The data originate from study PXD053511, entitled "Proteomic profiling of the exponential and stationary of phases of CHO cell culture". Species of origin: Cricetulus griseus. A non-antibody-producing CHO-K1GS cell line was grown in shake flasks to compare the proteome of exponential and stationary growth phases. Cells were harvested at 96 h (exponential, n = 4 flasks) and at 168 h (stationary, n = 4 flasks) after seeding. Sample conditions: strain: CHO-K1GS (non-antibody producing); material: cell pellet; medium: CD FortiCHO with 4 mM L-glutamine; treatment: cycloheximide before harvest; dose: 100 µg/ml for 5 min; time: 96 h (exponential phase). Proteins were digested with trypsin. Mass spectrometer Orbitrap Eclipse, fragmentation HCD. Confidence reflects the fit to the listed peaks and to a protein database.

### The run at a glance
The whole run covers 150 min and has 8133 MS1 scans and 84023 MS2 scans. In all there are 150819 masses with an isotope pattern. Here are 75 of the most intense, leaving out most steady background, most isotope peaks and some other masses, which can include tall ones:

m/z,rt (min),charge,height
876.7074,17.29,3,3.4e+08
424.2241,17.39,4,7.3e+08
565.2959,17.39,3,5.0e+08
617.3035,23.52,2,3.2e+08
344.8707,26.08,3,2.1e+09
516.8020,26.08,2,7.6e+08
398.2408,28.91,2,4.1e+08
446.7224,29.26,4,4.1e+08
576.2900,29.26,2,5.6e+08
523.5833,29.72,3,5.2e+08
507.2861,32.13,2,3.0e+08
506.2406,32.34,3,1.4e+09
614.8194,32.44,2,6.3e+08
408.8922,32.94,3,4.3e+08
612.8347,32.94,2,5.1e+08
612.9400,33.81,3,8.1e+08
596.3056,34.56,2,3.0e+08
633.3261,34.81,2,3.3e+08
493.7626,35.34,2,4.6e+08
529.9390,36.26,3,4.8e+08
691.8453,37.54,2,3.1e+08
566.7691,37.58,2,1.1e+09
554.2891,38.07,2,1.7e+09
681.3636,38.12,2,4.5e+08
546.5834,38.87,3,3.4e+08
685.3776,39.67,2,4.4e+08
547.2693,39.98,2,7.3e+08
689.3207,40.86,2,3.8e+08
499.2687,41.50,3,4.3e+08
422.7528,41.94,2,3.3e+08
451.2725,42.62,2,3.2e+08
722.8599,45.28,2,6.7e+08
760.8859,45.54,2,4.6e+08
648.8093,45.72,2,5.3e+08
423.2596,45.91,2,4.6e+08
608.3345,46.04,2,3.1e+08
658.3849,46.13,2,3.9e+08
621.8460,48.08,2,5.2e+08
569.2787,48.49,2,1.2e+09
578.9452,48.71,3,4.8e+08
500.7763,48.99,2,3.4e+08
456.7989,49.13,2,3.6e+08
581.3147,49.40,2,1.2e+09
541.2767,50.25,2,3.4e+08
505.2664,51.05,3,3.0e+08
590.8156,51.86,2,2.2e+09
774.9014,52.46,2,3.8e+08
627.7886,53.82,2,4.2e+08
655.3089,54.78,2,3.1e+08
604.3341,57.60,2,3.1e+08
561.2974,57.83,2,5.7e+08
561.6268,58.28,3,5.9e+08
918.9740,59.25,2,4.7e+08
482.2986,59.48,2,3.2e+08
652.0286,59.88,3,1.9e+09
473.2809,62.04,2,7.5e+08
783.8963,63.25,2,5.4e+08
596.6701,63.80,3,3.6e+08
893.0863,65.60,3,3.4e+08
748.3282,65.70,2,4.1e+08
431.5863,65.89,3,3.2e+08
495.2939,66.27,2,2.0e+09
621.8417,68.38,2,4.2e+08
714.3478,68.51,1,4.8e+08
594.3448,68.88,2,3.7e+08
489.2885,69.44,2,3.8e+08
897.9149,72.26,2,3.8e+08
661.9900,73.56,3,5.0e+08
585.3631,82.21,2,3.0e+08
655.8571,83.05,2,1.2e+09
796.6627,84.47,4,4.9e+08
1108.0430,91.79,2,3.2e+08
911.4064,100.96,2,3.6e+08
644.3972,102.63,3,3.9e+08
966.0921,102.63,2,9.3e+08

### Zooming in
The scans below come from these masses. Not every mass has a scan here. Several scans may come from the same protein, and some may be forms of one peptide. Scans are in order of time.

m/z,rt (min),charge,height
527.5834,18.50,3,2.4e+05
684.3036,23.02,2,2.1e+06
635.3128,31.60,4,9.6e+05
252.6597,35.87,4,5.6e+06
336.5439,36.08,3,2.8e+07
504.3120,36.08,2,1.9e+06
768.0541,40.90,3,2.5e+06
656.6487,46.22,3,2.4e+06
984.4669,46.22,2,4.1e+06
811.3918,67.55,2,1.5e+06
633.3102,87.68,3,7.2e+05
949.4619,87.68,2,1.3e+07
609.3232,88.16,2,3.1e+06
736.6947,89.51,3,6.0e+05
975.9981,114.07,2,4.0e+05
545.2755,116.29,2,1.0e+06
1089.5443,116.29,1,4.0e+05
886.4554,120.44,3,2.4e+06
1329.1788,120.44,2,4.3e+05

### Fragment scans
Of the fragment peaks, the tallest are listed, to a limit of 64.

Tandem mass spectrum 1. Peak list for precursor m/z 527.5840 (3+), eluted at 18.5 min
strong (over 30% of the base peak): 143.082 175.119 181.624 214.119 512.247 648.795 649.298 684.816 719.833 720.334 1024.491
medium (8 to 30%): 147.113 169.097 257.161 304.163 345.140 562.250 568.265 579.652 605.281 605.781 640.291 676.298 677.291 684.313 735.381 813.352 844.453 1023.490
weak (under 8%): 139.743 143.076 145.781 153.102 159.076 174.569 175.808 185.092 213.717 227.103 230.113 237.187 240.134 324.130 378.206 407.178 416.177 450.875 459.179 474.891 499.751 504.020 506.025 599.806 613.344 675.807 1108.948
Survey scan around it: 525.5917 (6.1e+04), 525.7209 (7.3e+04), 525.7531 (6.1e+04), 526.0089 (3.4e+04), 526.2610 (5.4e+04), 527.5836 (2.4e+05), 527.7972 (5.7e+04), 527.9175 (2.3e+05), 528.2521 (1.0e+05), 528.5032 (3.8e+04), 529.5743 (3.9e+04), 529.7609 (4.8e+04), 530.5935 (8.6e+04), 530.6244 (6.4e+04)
Candidates: {"AAAASGEPLHNEEER": 0.99}
From: DDRGK domain-containing protein 1 (I79_005032, G3H437)
Marked peaks: 175.119 is y1 +R; 304.163 is y2 +E; 562.250 is y4 +EE; 676.298 is y5 +N; 813.352 is y6 +H; 407.178 is y6(2+); 1023.490 is y8 +PL; 512.247 is y8(2+); 605.281 is y10(2+) +GE; 648.795 is y11(2+) +S; 684.313 is y12(2+) +A; 719.833 is y13(2+) +A; 143.082 is b2 +AA; 214.119 is b3 +A; 416.177 is y3-17; 675.807 is y12-17(2+); 159.076 is int. AS; 227.103 is int. EP; 230.113 is int. AAS; 345.140 is int. ASGE; 720.334 is int. PLHNEE; 605.781 is y10(2+)+i

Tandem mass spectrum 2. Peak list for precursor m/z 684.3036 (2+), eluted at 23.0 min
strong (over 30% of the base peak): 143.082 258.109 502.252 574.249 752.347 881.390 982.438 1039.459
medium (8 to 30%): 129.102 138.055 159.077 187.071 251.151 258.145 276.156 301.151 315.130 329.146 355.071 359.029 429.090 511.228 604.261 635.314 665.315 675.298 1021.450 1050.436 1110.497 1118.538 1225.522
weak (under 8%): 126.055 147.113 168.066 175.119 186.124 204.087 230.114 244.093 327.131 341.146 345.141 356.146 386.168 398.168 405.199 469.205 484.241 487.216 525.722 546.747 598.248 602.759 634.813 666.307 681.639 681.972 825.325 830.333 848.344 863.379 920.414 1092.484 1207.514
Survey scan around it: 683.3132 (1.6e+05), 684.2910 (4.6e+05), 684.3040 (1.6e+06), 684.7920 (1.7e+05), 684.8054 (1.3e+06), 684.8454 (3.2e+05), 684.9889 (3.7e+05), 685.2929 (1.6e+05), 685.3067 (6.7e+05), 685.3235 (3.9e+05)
Candidates: {"AADAGTESYPEEK": 0.99}
From: Calcium uptake protein 1, mitochondrial (Micu1, A0A8C2QGM6)
Marked peaks: 147.113 is y1 +K; 276.156 is y2 +E; 405.199 is y3 +E; 502.252 is y4 +P; 665.315 is y5 +Y; 752.347 is y6 +S; 881.390 is y7 +E; 982.438 is y8 +T; 1039.459 is y9 +G; 1110.497 is y10 +A; 1225.522 is y11 +D; 143.082 is b2 +AA; 258.109 is b3 +D; 329.146 is b4 +A; 386.168 is b5 +G; 487.216 is b6 +T; 129.102 is y1-18; 258.145 is y2-18; 484.241 is y4-18; 863.379 is y7-18; 1021.450 is y9-18; 511.228 is y9-18(2+); 1092.484 is y10-18; 546.747 is y10-18(2+); 1207.514 is y11-18; 604.261 is y11-18(2+); 469.205 is b6-18; 598.248 is b7-18; 848.344 is b9-18; 230.114 is a3; 301.151 is a4; 675.298 is precursor-18(2+); 159.077 is int. GT; 187.071 is int. AD; 244.093 is int. DAG; 315.130 is int. ADAG; 345.141 is int. DAGT; 356.146 is int. PEE

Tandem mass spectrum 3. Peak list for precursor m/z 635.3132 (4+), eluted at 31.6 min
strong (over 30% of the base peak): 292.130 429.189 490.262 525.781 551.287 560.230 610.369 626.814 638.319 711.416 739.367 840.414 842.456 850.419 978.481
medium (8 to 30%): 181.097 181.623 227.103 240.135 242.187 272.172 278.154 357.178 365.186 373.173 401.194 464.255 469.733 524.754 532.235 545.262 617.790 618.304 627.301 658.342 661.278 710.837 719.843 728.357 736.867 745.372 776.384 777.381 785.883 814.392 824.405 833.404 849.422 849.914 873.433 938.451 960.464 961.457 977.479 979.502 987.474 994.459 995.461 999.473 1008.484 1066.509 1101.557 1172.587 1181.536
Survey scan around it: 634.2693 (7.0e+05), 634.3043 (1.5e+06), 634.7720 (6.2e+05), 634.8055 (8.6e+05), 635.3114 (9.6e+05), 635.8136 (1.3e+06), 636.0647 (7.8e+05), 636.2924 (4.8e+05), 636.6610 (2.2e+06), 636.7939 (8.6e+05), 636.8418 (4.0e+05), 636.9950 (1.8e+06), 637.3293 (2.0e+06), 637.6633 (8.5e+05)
Candidates: {"IKEASESQNLEKDPETTSSVSMK": 0.99}
From: BRCA1-A complex subunit RAP80 (Uimc1, G3H183)
Marked peaks: 278.154 is y2 +MK; 365.186 is y3 +S; 464.255 is y4 +V; 551.287 is y5 +S; 638.319 is y6 +S; 739.367 is y7 +T; 840.414 is y8 +T; 1066.509 is y10 +PE; 1181.536 is y11 +D; 719.843 is y13(2+) +EK; 776.384 is y14(2+) +L; 833.404 is y15(2+) +N; 242.187 is b2 +IK; 658.342 is b6; 745.372 is b7 +S; 873.433 is b8 +Q; 987.474 is b9 +N; 736.867 is b13(2+); 849.914 is b15(2+) +PE; 524.754 is y10-18(2+); 710.837 is y13-18(2+); 824.405 is y15-18(2+); 357.178 is int. NLE; 373.173 is int. EKD

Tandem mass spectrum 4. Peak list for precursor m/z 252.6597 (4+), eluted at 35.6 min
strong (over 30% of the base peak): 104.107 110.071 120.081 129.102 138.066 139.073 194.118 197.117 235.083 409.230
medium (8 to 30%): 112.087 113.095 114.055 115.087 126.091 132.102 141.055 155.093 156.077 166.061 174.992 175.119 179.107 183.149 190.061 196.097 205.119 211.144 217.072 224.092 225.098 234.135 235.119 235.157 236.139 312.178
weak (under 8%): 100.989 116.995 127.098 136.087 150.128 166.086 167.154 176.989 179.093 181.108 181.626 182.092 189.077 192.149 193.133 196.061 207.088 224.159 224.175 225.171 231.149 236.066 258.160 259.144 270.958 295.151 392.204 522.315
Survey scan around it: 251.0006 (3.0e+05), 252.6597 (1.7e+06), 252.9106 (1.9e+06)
Candidates: {"IKFPLPHR": 0.99}
From: 60S ribosomal protein L18a (H671_1g2638, A0A061IJV0)
Marked peaks: 175.119 is y1 +R; 312.178 is y2 +H; 409.230 is y3 +P; 205.119 is y3(2+); 522.315 is y4 +L; 295.151 is y2-17; 392.204 is y3-17; 224.175 is b2-18; 110.071 is imm. H; 112.087 is imm. R-17; 120.081 is imm. F

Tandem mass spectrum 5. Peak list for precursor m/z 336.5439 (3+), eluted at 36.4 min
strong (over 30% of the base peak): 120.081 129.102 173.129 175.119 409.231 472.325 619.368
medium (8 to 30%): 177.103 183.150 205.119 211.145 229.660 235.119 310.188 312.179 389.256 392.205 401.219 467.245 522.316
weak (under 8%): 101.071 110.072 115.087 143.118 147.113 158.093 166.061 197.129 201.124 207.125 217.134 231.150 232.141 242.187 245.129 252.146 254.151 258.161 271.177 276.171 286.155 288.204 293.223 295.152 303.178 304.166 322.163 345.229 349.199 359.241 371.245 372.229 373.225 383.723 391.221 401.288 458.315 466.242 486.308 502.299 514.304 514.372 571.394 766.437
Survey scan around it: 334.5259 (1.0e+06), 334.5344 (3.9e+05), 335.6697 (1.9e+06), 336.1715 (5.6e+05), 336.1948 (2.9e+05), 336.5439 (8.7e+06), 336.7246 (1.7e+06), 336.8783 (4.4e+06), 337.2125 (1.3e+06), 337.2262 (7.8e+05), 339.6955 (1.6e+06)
The same neutral mass as scan 4, in a different charge state. The peaks in common include scan 4's y1, y2, y3, y3(2+) and y4.
Candidates: {"IKFPLPHR": 0.98}
From: 60S ribosomal protein L18a (H671_1g2638, A0A061IJV0)
Marked peaks: 175.119 is y1 +R; 312.179 is y2 +H; 409.231 is y3 +P; 205.119 is y3(2+); 522.316 is y4 +L; 619.368 is y5 +P; 310.188 is y5(2+); 766.437 is y6 +F; 383.723 is y6(2+); 242.187 is b2 +IK; 389.256 is b3 +F; 486.308 is b4 +P; 158.093 is y1-17; 295.152 is y2-17; 391.221 is y3-18; 392.205 is y3-17; 371.245 is b3-18; 372.229 is b3-17; 458.315 is a4; 183.150 is int. PL-28; 207.125 is int. PH-28; 211.145 is int. PL; 217.134 is int. FP-28; 235.119 is int. PH; 245.129 is int. FP; 276.171 is int. KF; 373.225 is int. KFP; 110.072 is imm. H; 120.081 is imm. F

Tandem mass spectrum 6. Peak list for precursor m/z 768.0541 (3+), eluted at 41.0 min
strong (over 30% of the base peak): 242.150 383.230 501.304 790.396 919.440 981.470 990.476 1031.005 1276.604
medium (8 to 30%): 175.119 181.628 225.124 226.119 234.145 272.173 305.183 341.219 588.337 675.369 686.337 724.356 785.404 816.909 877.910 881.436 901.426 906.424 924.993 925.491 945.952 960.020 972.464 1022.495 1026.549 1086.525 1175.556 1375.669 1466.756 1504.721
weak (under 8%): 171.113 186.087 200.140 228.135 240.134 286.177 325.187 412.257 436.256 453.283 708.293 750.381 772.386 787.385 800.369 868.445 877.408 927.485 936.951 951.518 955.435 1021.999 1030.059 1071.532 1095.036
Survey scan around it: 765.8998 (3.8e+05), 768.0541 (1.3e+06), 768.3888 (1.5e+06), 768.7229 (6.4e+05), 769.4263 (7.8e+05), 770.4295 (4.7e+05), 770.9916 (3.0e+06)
Candidates: {"IQVAEEKEVTGQAEDSSPVASK": 0.99}
From: non-specific serine/threonine protein kinase (Stk10, A0A9J7GAF4)
Marked peaks: 234.145 is y2 +SK; 305.183 is y3 +A; 501.304 is y5 +PV; 588.337 is y6 +S; 675.369 is y7 +S; 790.396 is y8 +D; 919.440 is y9 +E; 990.476 is y10 +A; 1175.556 is y12 +GQ; 1276.604 is y13 +T; 1375.669 is y14 +V; 1504.721 is y15 +E; 816.909 is y16(2+) +K; 881.436 is y17(2+) +E; 945.952 is y18(2+) +E; 981.470 is y19(2+) +A; 1031.005 is y20(2+) +V; 1095.036 is y21(2+) +Q; 242.150 is b2 +IQ; 341.219 is b3 +V; 412.257 is b4 +A; 927.485 is b8; 1026.549 is b9 +V; 901.426 is b17(2+); 772.386 is y8-18; 972.464 is y10-18; 936.951 is y18-18(2+); 1021.999 is y20-18(2+); 1022.495 is y20-17(2+); 1086.525 is y21-17(2+); 225.124 is b2-17; 171.113 is int. VA; 186.087 is int. GQ; 200.140 is int. QV-28; 228.135 is int. QV

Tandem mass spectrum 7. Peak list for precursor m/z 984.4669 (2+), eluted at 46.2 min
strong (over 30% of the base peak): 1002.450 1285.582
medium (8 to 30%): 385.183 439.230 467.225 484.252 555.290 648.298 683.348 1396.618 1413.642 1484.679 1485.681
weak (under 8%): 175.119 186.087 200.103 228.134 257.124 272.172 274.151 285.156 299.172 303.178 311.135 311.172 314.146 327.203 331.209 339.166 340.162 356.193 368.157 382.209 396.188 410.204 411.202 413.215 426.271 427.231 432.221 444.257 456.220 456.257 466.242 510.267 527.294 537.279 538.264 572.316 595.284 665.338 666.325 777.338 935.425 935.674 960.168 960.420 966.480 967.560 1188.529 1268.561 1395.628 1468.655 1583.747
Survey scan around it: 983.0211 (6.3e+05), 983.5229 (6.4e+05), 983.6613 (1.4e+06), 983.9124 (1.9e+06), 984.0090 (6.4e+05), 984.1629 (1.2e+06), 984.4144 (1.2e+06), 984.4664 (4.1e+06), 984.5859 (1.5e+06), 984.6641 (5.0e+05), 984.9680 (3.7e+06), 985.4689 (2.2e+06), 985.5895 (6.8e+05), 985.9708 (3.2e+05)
Candidates: {"AGAGQVAQPWPQESEEQR": 0.99}
From: DDRGK domain-containing protein 1 (I79_005032, G3H437)
Marked peaks: 175.119 is y1 +R; 303.178 is y2 +Q; 432.221 is y3 +E; 648.298 is y5 +SE; 777.338 is y6 +E; 1002.450 is y8 +PQ; 1188.529 is y9 +W; 1285.582 is y10 +P; 1413.642 is y11 +Q; 1484.679 is y12 +A; 1583.747 is y13 +V; 200.103 is b3 +AGA; 257.124 is b4 +G; 385.183 is b5 +Q; 484.252 is b6 +V; 555.290 is b7 +A; 683.348 is b8 +Q; 966.480 is b10 +PW; 1268.561 is y10-17; 1395.628 is y11-18; 1396.618 is y11-17; 368.157 is b5-17; 466.242 is b6-18; 467.225 is b6-17; 537.279 is b7-18; 538.264 is b7-17; 665.338 is b8-18; 666.325 is b8-17; 456.257 is a6; 527.294 is a7; 186.087 is int. GQ; 228.134 is int. QV; 285.156 is int. GQV; 299.172 is int. QVA; 314.146 is int. GAGQ; 356.193 is int. AGQV; 427.231 is int. QVAQ; 1485.681 is y12+i

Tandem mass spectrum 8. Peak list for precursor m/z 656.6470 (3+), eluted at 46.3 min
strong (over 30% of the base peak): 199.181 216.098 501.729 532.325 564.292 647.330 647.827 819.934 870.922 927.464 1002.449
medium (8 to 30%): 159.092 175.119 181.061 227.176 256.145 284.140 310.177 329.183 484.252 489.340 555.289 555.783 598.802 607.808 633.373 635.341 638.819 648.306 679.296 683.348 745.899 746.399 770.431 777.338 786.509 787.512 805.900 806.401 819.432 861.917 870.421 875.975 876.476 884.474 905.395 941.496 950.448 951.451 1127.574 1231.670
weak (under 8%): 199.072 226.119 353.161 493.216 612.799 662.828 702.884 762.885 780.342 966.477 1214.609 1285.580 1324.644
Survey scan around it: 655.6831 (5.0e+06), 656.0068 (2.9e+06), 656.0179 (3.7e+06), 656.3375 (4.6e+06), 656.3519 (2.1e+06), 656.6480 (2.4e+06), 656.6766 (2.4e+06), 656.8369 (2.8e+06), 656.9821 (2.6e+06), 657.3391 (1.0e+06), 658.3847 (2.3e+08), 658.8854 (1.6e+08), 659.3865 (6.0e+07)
The same neutral mass as scan 7, in a different charge state and at about the same time. Recurring here: scan 7's b6, b7, b8, b10, y1, y6, y8 and y10.
Candidates: {"AGAGQVAQPWPQESEEQR": 0.90}
From: DDRGK domain-containing protein 1 (I79_005032, G3H437)
Marked peaks: 175.119 is y1 +R; 777.338 is y6; 905.395 is y7 +Q; 1002.449 is y8 +P; 501.729 is y8(2+); 1285.580 is y10 +PW; 484.252 is b6; 555.289 is b7 +A; 683.348 is b8 +Q; 966.477 is b10 +PW; 493.216 is y8-17(2+); 159.092 is imm. W

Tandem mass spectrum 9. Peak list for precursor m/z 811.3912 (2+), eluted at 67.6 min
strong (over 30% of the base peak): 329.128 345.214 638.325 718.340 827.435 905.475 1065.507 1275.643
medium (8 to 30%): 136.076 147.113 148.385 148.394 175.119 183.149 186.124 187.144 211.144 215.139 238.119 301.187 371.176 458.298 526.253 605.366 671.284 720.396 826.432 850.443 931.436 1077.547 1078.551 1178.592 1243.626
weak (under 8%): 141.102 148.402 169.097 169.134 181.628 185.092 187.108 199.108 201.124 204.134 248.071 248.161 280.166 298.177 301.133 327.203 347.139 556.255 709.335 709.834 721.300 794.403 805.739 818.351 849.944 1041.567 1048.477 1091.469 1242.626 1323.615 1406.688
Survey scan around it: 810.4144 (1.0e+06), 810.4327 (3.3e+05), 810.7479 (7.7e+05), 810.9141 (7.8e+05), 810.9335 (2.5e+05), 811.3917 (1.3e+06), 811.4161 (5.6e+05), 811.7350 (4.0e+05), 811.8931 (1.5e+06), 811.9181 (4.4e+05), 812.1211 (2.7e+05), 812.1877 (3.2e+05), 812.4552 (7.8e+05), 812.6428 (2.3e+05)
Candidates: {"VSC[Carbamidomethyl]PLC[Carbamidomethyl]GQDFLPTK": 0.99}
From: BRCA1-A complex subunit RAP80 (Uimc1, G3H183)
Marked peaks: 147.113 is y1 +K; 248.161 is y2 +T; 345.214 is y3 +P; 458.298 is y4 +L; 605.366 is y5 +F; 720.396 is y6 +D; 905.475 is y8 +GQ; 1065.507 is y9 +C[Carbamidomethyl]; 1178.592 is y10 +L; 1275.643 is y11 +P; 638.325 is y11(2+); 718.340 is y12(2+) +C[Carbamidomethyl]; 187.108 is b2 +VS; 347.139 is b3 +C[Carbamidomethyl]; 327.203 is y3-18; 1048.477 is y9-17; 709.335 is y12-18(2+); 709.834 is y12-17(2+); 169.097 is b2-18; 329.128 is b3-18; 183.149 is int. PL-28; 199.108 is int. PT; 211.144 is int. PL; 248.071 is int. SC[Carbamidomethyl]; 371.176 is int. C[Carbamidomethyl]PL; 556.255 is int. PLC[Carbamidomethyl]GQ; 671.284 is int. PLC[Carbamidomethyl]GQD

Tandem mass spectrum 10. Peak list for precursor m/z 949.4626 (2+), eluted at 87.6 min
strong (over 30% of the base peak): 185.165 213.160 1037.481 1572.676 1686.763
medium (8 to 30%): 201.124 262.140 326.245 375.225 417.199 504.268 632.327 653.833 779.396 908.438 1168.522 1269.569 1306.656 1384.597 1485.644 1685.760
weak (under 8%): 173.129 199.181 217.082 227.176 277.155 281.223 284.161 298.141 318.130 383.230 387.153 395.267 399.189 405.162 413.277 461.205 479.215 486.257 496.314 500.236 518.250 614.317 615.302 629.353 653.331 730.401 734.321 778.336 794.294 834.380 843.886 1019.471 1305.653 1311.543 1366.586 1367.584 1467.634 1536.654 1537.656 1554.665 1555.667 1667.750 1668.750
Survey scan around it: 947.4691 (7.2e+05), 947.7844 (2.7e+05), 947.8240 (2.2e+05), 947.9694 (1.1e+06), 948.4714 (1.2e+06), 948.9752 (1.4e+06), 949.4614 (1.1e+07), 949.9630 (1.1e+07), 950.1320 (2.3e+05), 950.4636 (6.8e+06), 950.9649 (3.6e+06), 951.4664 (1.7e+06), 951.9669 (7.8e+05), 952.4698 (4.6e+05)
Candidates: {"VILSTDTMEEFQELDK": 0.99}
From: Mitochondrial nucleoid factor 1 (LOC100773172, G3I6V1)
Marked peaks: 262.140 is y2 +DK; 375.225 is y3 +L; 504.268 is y4 +E; 632.327 is y5 +Q; 779.396 is y6 +F; 908.438 is y7 +E; 1037.481 is y8 +E; 1168.522 is y9 +M; 1269.569 is y10 +T; 1384.597 is y11 +D; 1485.644 is y12 +T; 1572.676 is y13 +S; 1685.760 is y14 +L; 213.160 is b2 +VI; 326.245 is b3 +L; 413.277 is b4 +S; 629.353 is b6 +TD; 730.401 is b7 +T; 486.257 is y4-18; 614.317 is y5-18; 615.302 is y5-17; 1019.471 is y8-18; 1366.586 is y11-18; 1467.634 is y12-18; 734.321 is y12-18(2+); 1554.665 is y13-18; 778.336 is y13-17(2+); 1667.750 is y14-18; 834.380 is y14-18(2+); 395.267 is b4-18; 496.314 is b5-18; 185.165 is a2; 173.129 is int. LS-28; 199.181 is int. IL-28; 201.124 is int. LS; 217.082 is int. TD; 227.176 is int. IL; 318.130 is int. TDT; 405.162 is int. STDT; 417.199 is int. LSTD; 1367.584 is y11-18+i; 1555.667 is y13-18+i; 1668.750 is y14-18+i; 1686.763 is y14+i

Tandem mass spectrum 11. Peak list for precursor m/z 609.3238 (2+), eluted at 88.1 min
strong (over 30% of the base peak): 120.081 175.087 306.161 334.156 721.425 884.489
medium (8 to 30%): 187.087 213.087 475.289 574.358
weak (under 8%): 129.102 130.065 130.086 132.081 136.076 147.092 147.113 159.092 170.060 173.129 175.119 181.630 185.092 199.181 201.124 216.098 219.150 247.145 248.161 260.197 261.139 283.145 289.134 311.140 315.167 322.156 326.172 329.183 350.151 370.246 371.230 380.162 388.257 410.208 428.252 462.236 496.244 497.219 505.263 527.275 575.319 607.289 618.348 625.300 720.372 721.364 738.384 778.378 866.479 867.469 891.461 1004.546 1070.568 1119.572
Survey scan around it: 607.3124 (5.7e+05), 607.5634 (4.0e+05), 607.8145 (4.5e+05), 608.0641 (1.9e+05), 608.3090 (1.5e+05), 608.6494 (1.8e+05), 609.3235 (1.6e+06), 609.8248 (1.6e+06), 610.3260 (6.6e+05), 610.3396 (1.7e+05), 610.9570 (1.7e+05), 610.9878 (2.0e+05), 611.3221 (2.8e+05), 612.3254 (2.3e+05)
Candidates: {"FWYFVSQLK": 0.99}
From: 60S ribosomal protein L18a (H671_1g2638, A0A061IJV0)
Marked peaks: 147.113 is y1 +K; 260.197 is y2 +L; 388.257 is y3 +Q; 475.289 is y4 +S; 574.358 is y5 +V; 721.425 is y6 +F; 884.489 is y7 +Y; 1070.568 is y8 +W; 334.156 is b2 +FW; 497.219 is b3 +Y; 129.102 is y1-18; 130.086 is y1-17; 370.246 is y3-18; 371.230 is y3-17; 866.479 is y7-18; 867.469 is y7-17; 527.275 is y8-17(2+); 306.161 is a2; 216.098 is int. SQ; 219.150 is int. FV-28; 247.145 is int. FV; 283.145 is int. YF-28; 311.140 is int. YF; 315.167 is int. VSQ; 322.156 is int. WY-28; 329.183 is int. SQL; 350.151 is int. WY; 410.208 is int. YFV; 428.252 is int. VSQL; 462.236 is int. FVSQ; 120.081 is imm. F; 136.076 is imm. Y; 159.092 is imm. W

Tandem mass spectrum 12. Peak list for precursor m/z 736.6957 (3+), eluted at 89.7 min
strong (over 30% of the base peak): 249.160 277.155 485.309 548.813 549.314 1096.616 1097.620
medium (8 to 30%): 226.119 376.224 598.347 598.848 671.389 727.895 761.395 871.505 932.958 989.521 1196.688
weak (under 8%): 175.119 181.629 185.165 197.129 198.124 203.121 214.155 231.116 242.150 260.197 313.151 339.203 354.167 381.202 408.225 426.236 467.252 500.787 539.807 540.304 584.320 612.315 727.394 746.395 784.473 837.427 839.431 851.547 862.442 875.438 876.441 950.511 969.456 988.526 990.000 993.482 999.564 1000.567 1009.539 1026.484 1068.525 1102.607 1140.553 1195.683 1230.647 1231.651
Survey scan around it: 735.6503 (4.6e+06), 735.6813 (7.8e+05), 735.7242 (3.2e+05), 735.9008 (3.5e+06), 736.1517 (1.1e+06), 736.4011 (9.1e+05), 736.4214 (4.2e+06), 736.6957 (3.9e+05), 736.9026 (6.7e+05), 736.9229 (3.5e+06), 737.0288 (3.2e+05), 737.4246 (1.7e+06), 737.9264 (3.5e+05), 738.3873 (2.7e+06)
Candidates: {"VINEPGETEVFMTPQDFVR": 0.90}
From: Calcium uptake protein 1, mitochondrial (Micu1, A0A8C2QGM6)
Marked peaks: 175.119 is y1 +R; 761.395 is y6; 381.202 is y6(2+); 862.442 is y7 +T; 993.482 is y8 +M; 1140.553 is y9 +F; 969.456 is b9; 1068.525 is b10 +V; 185.165 is a2
Further peaks fit a co-eluting peptide: LYVPQSLWPQIK (2+), giving 260.197 is y2; 277.155 is b2; 376.224 is b3; 485.309 is y4; 671.389 is y5; 784.473 is y6; 871.505 is y7; 999.564 is y8; 1096.616 is y9; 1195.683 is y10

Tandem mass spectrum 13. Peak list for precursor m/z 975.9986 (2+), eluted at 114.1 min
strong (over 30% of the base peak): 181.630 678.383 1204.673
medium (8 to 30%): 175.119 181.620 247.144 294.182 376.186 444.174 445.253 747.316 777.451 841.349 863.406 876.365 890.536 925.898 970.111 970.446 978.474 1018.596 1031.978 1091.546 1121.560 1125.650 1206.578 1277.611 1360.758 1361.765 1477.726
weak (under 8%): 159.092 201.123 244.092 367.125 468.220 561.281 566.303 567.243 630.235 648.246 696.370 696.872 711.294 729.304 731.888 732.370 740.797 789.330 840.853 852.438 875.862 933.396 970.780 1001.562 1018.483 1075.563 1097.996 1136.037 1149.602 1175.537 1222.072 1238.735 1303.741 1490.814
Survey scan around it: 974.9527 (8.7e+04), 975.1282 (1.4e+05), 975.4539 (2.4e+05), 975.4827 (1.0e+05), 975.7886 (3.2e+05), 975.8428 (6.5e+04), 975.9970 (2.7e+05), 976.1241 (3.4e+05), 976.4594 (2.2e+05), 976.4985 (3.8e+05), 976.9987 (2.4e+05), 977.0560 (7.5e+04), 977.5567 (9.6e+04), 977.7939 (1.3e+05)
Candidates: {"DSGTTEGVWQLVPSSLFK": 0.90}
From: BRCA1-A complex subunit RAP80 (Uimc1, G3H183)
Marked peaks: 294.182 is y2 +FK; 678.383 is y6; 777.451 is y7 +V; 890.536 is y8 +L; 1018.596 is y9 +Q; 1204.673 is y10 +W; 1303.741 is y11 +V; 1360.758 is y12 +G; 648.246 is b7; 747.316 is b8 +V; 933.396 is b9 +W; 1001.562 is y9-17; 444.174 is b5-18; 630.235 is b7-18; 729.304 is b8-18; 159.092 is imm. W; 1361.765 is y12+i

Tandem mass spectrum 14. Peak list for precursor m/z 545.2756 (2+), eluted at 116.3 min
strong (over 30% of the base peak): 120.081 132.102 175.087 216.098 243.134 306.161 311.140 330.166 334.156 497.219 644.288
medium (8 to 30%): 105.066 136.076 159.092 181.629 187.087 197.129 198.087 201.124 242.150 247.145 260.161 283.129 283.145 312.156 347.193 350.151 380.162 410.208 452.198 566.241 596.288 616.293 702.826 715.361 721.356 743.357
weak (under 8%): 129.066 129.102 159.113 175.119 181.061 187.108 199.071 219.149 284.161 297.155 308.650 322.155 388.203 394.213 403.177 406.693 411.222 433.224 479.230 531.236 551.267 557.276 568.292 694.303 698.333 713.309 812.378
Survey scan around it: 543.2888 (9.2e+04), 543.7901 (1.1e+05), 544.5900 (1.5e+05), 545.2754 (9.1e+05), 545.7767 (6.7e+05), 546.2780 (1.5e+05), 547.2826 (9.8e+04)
Compared with scan 11, this peptide measures about 128.10 Da lighter. The peaks in common include that scan's b2 and b3. Moved by the same mass: that scan's y2 to 132.102 (y1 here), y3 to 260.161 (y2 here), y4 to 347.193 (y3 here).
Candidates: {"FWYFVSQL": 0.99}
From: 60S ribosomal protein L18a (H671_1g2638, A0A061IJV0)
Marked peaks: 132.102 is y1 +L; 260.161 is y2 +Q; 347.193 is y3 +S; 334.156 is b2 +FW; 497.219 is b3 +Y; 644.288 is b4 +F; 743.357 is b5 +V; 242.150 is y2-18; 243.134 is y2-17; 330.166 is y3-17; 812.378 is b6-18; 306.161 is a2; 616.293 is a4; 715.361 is a5; 159.113 is int. VS-28; 187.108 is int. VS; 198.087 is int. SQ-18; 216.098 is int. SQ; 219.149 is int. FV-28; 247.145 is int. FV; 283.145 is int. YF-28; 311.140 is int. YF; 322.155 is int. WY-28; 350.151 is int. WY; 410.208 is int. YFV; 596.288 is int. WYFV; 120.081 is imm. F; 136.076 is imm. Y; 159.092 is imm. W

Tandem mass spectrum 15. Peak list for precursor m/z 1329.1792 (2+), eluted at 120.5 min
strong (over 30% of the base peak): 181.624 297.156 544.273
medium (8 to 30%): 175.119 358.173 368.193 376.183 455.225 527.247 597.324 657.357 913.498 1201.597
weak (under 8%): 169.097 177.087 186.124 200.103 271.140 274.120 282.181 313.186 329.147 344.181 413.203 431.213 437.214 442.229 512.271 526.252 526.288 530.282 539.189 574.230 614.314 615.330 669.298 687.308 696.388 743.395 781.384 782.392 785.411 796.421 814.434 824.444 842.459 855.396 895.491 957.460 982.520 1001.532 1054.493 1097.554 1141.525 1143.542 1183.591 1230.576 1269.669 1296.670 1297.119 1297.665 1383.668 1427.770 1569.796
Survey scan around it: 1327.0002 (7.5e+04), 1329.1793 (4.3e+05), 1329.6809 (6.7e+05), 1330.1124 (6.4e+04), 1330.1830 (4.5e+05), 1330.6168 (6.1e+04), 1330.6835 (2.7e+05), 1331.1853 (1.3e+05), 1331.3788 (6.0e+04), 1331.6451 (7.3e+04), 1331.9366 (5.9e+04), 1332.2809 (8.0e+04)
Candidates: {"VSITELAQASNSLISWGQDLPAQASA": 0.90}
From: DDRGK domain-containing protein 1 (I79_005032, G3H437)
Marked peaks: 177.087 is y2 +SA; 376.183 is y4 +QA; 544.273 is y6 +PA; 657.357 is y7 +L; 957.460 is y10 +GQD; 1143.542 is y11 +W; 1230.576 is y12 +S; 530.282 is b5; 842.459 is b8 +LAQ; 913.498 is b9 +A; 1201.597 is b12 +SNS; 1427.770 is b14 +LI; 358.173 is y4-18; 527.247 is y6-17; 169.097 is b2-18; 282.181 is b3-18; 512.271 is b5-18; 696.388 is b7-18; 824.444 is b8-18; 895.491 is b9-18; 982.520 is b10-18; 1097.554 is b11-17; 1183.591 is b12-18; 1296.670 is b13-18; 1297.665 is b13-17; 200.103 is int. AQ; 271.140 is int. AQA; 274.120 is int. SW; 297.156 is int. PAQ; 313.186 is int. LAQ; 344.181 is int. ITE; 368.193 is int. PAQA; 431.213 is int. SITE; 442.229 is int. ELAQ; 455.225 is int. PAQAS

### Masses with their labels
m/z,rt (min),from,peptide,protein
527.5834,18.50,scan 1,AAAASGEPLHNEEER,DDRGK domain-containing protein 1 (G3H437)
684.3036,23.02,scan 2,AADAGTESYPEEK,Micu1
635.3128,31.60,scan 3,IKEASESQNLEKDPETTSSVSMK,Uimc1
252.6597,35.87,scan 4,IKFPLPHR,60S ribosomal protein L18a (A0A061IJV0)
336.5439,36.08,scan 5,IKFPLPHR,60S ribosomal protein L18a (A0A061IJV0)
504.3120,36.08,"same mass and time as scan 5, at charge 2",IKFPLPHR,60S ribosomal protein L18a (A0A061IJV0)
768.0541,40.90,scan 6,IQVAEEKEVTGQAEDSSPVASK,Stk10
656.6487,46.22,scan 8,AGAGQVAQPWPQESEEQR,DDRGK domain-containing protein 1 (G3H437)
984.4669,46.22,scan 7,AGAGQVAQPWPQESEEQR,DDRGK domain-containing protein 1 (G3H437)
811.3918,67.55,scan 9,VSC[Carbamidomethyl]PLC[Carbamidomethyl]GQDFLPTK,Uimc1
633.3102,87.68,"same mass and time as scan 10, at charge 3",VILSTDTMEEFQELDK,Mitochondrial nucleoid factor 1 (G3I6V1)
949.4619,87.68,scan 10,VILSTDTMEEFQELDK,Mitochondrial nucleoid factor 1 (G3I6V1)
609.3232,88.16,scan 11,FWYFVSQLK,60S ribosomal protein L18a (A0A061IJV0)
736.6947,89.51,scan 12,VINEPGETEVFMTPQDFVR,Micu1
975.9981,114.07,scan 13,DSGTTEGVWQLVPSSLFK,Uimc1
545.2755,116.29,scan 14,FWYFVSQL,60S ribosomal protein L18a (A0A061IJV0)
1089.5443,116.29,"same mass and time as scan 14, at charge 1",FWYFVSQL,60S ribosomal protein L18a (A0A061IJV0)
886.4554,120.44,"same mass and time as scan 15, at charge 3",VSITELAQASNSLISWGQDLPAQASA,DDRGK domain-containing protein 1 (G3H437)
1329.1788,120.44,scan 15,VSITELAQASNSLISWGQDLPAQASA,DDRGK domain-containing protein 1 (G3H437)

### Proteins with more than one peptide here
- Scans 1, 7, 8 and 15: 3 peptides of DDRGK domain-containing protein 1 (I79_005032, G3H437). These scans cover residues 28-60 and 320-345 of its 345 residues.
- Scans 2 and 12: 2 peptides of Calcium uptake protein 1, mitochondrial (Micu1, A0A8C2QGM6). These scans cover residues 89-101 and 138-156 of its 483 residues.
- Scans 3, 9 and 13: 3 peptides of BRCA1-A complex subunit RAP80 (Uimc1, G3H183). These scans cover residues 8-30, 148-165 and 509-522 of its 722 residues.
- Scans 4, 5, 11 and 14: 3 peptides of 60S ribosomal protein L18a (H671_1g2638, A0A061IJV0). These scans cover residues 62-70 and 168-175 of its 194 residues.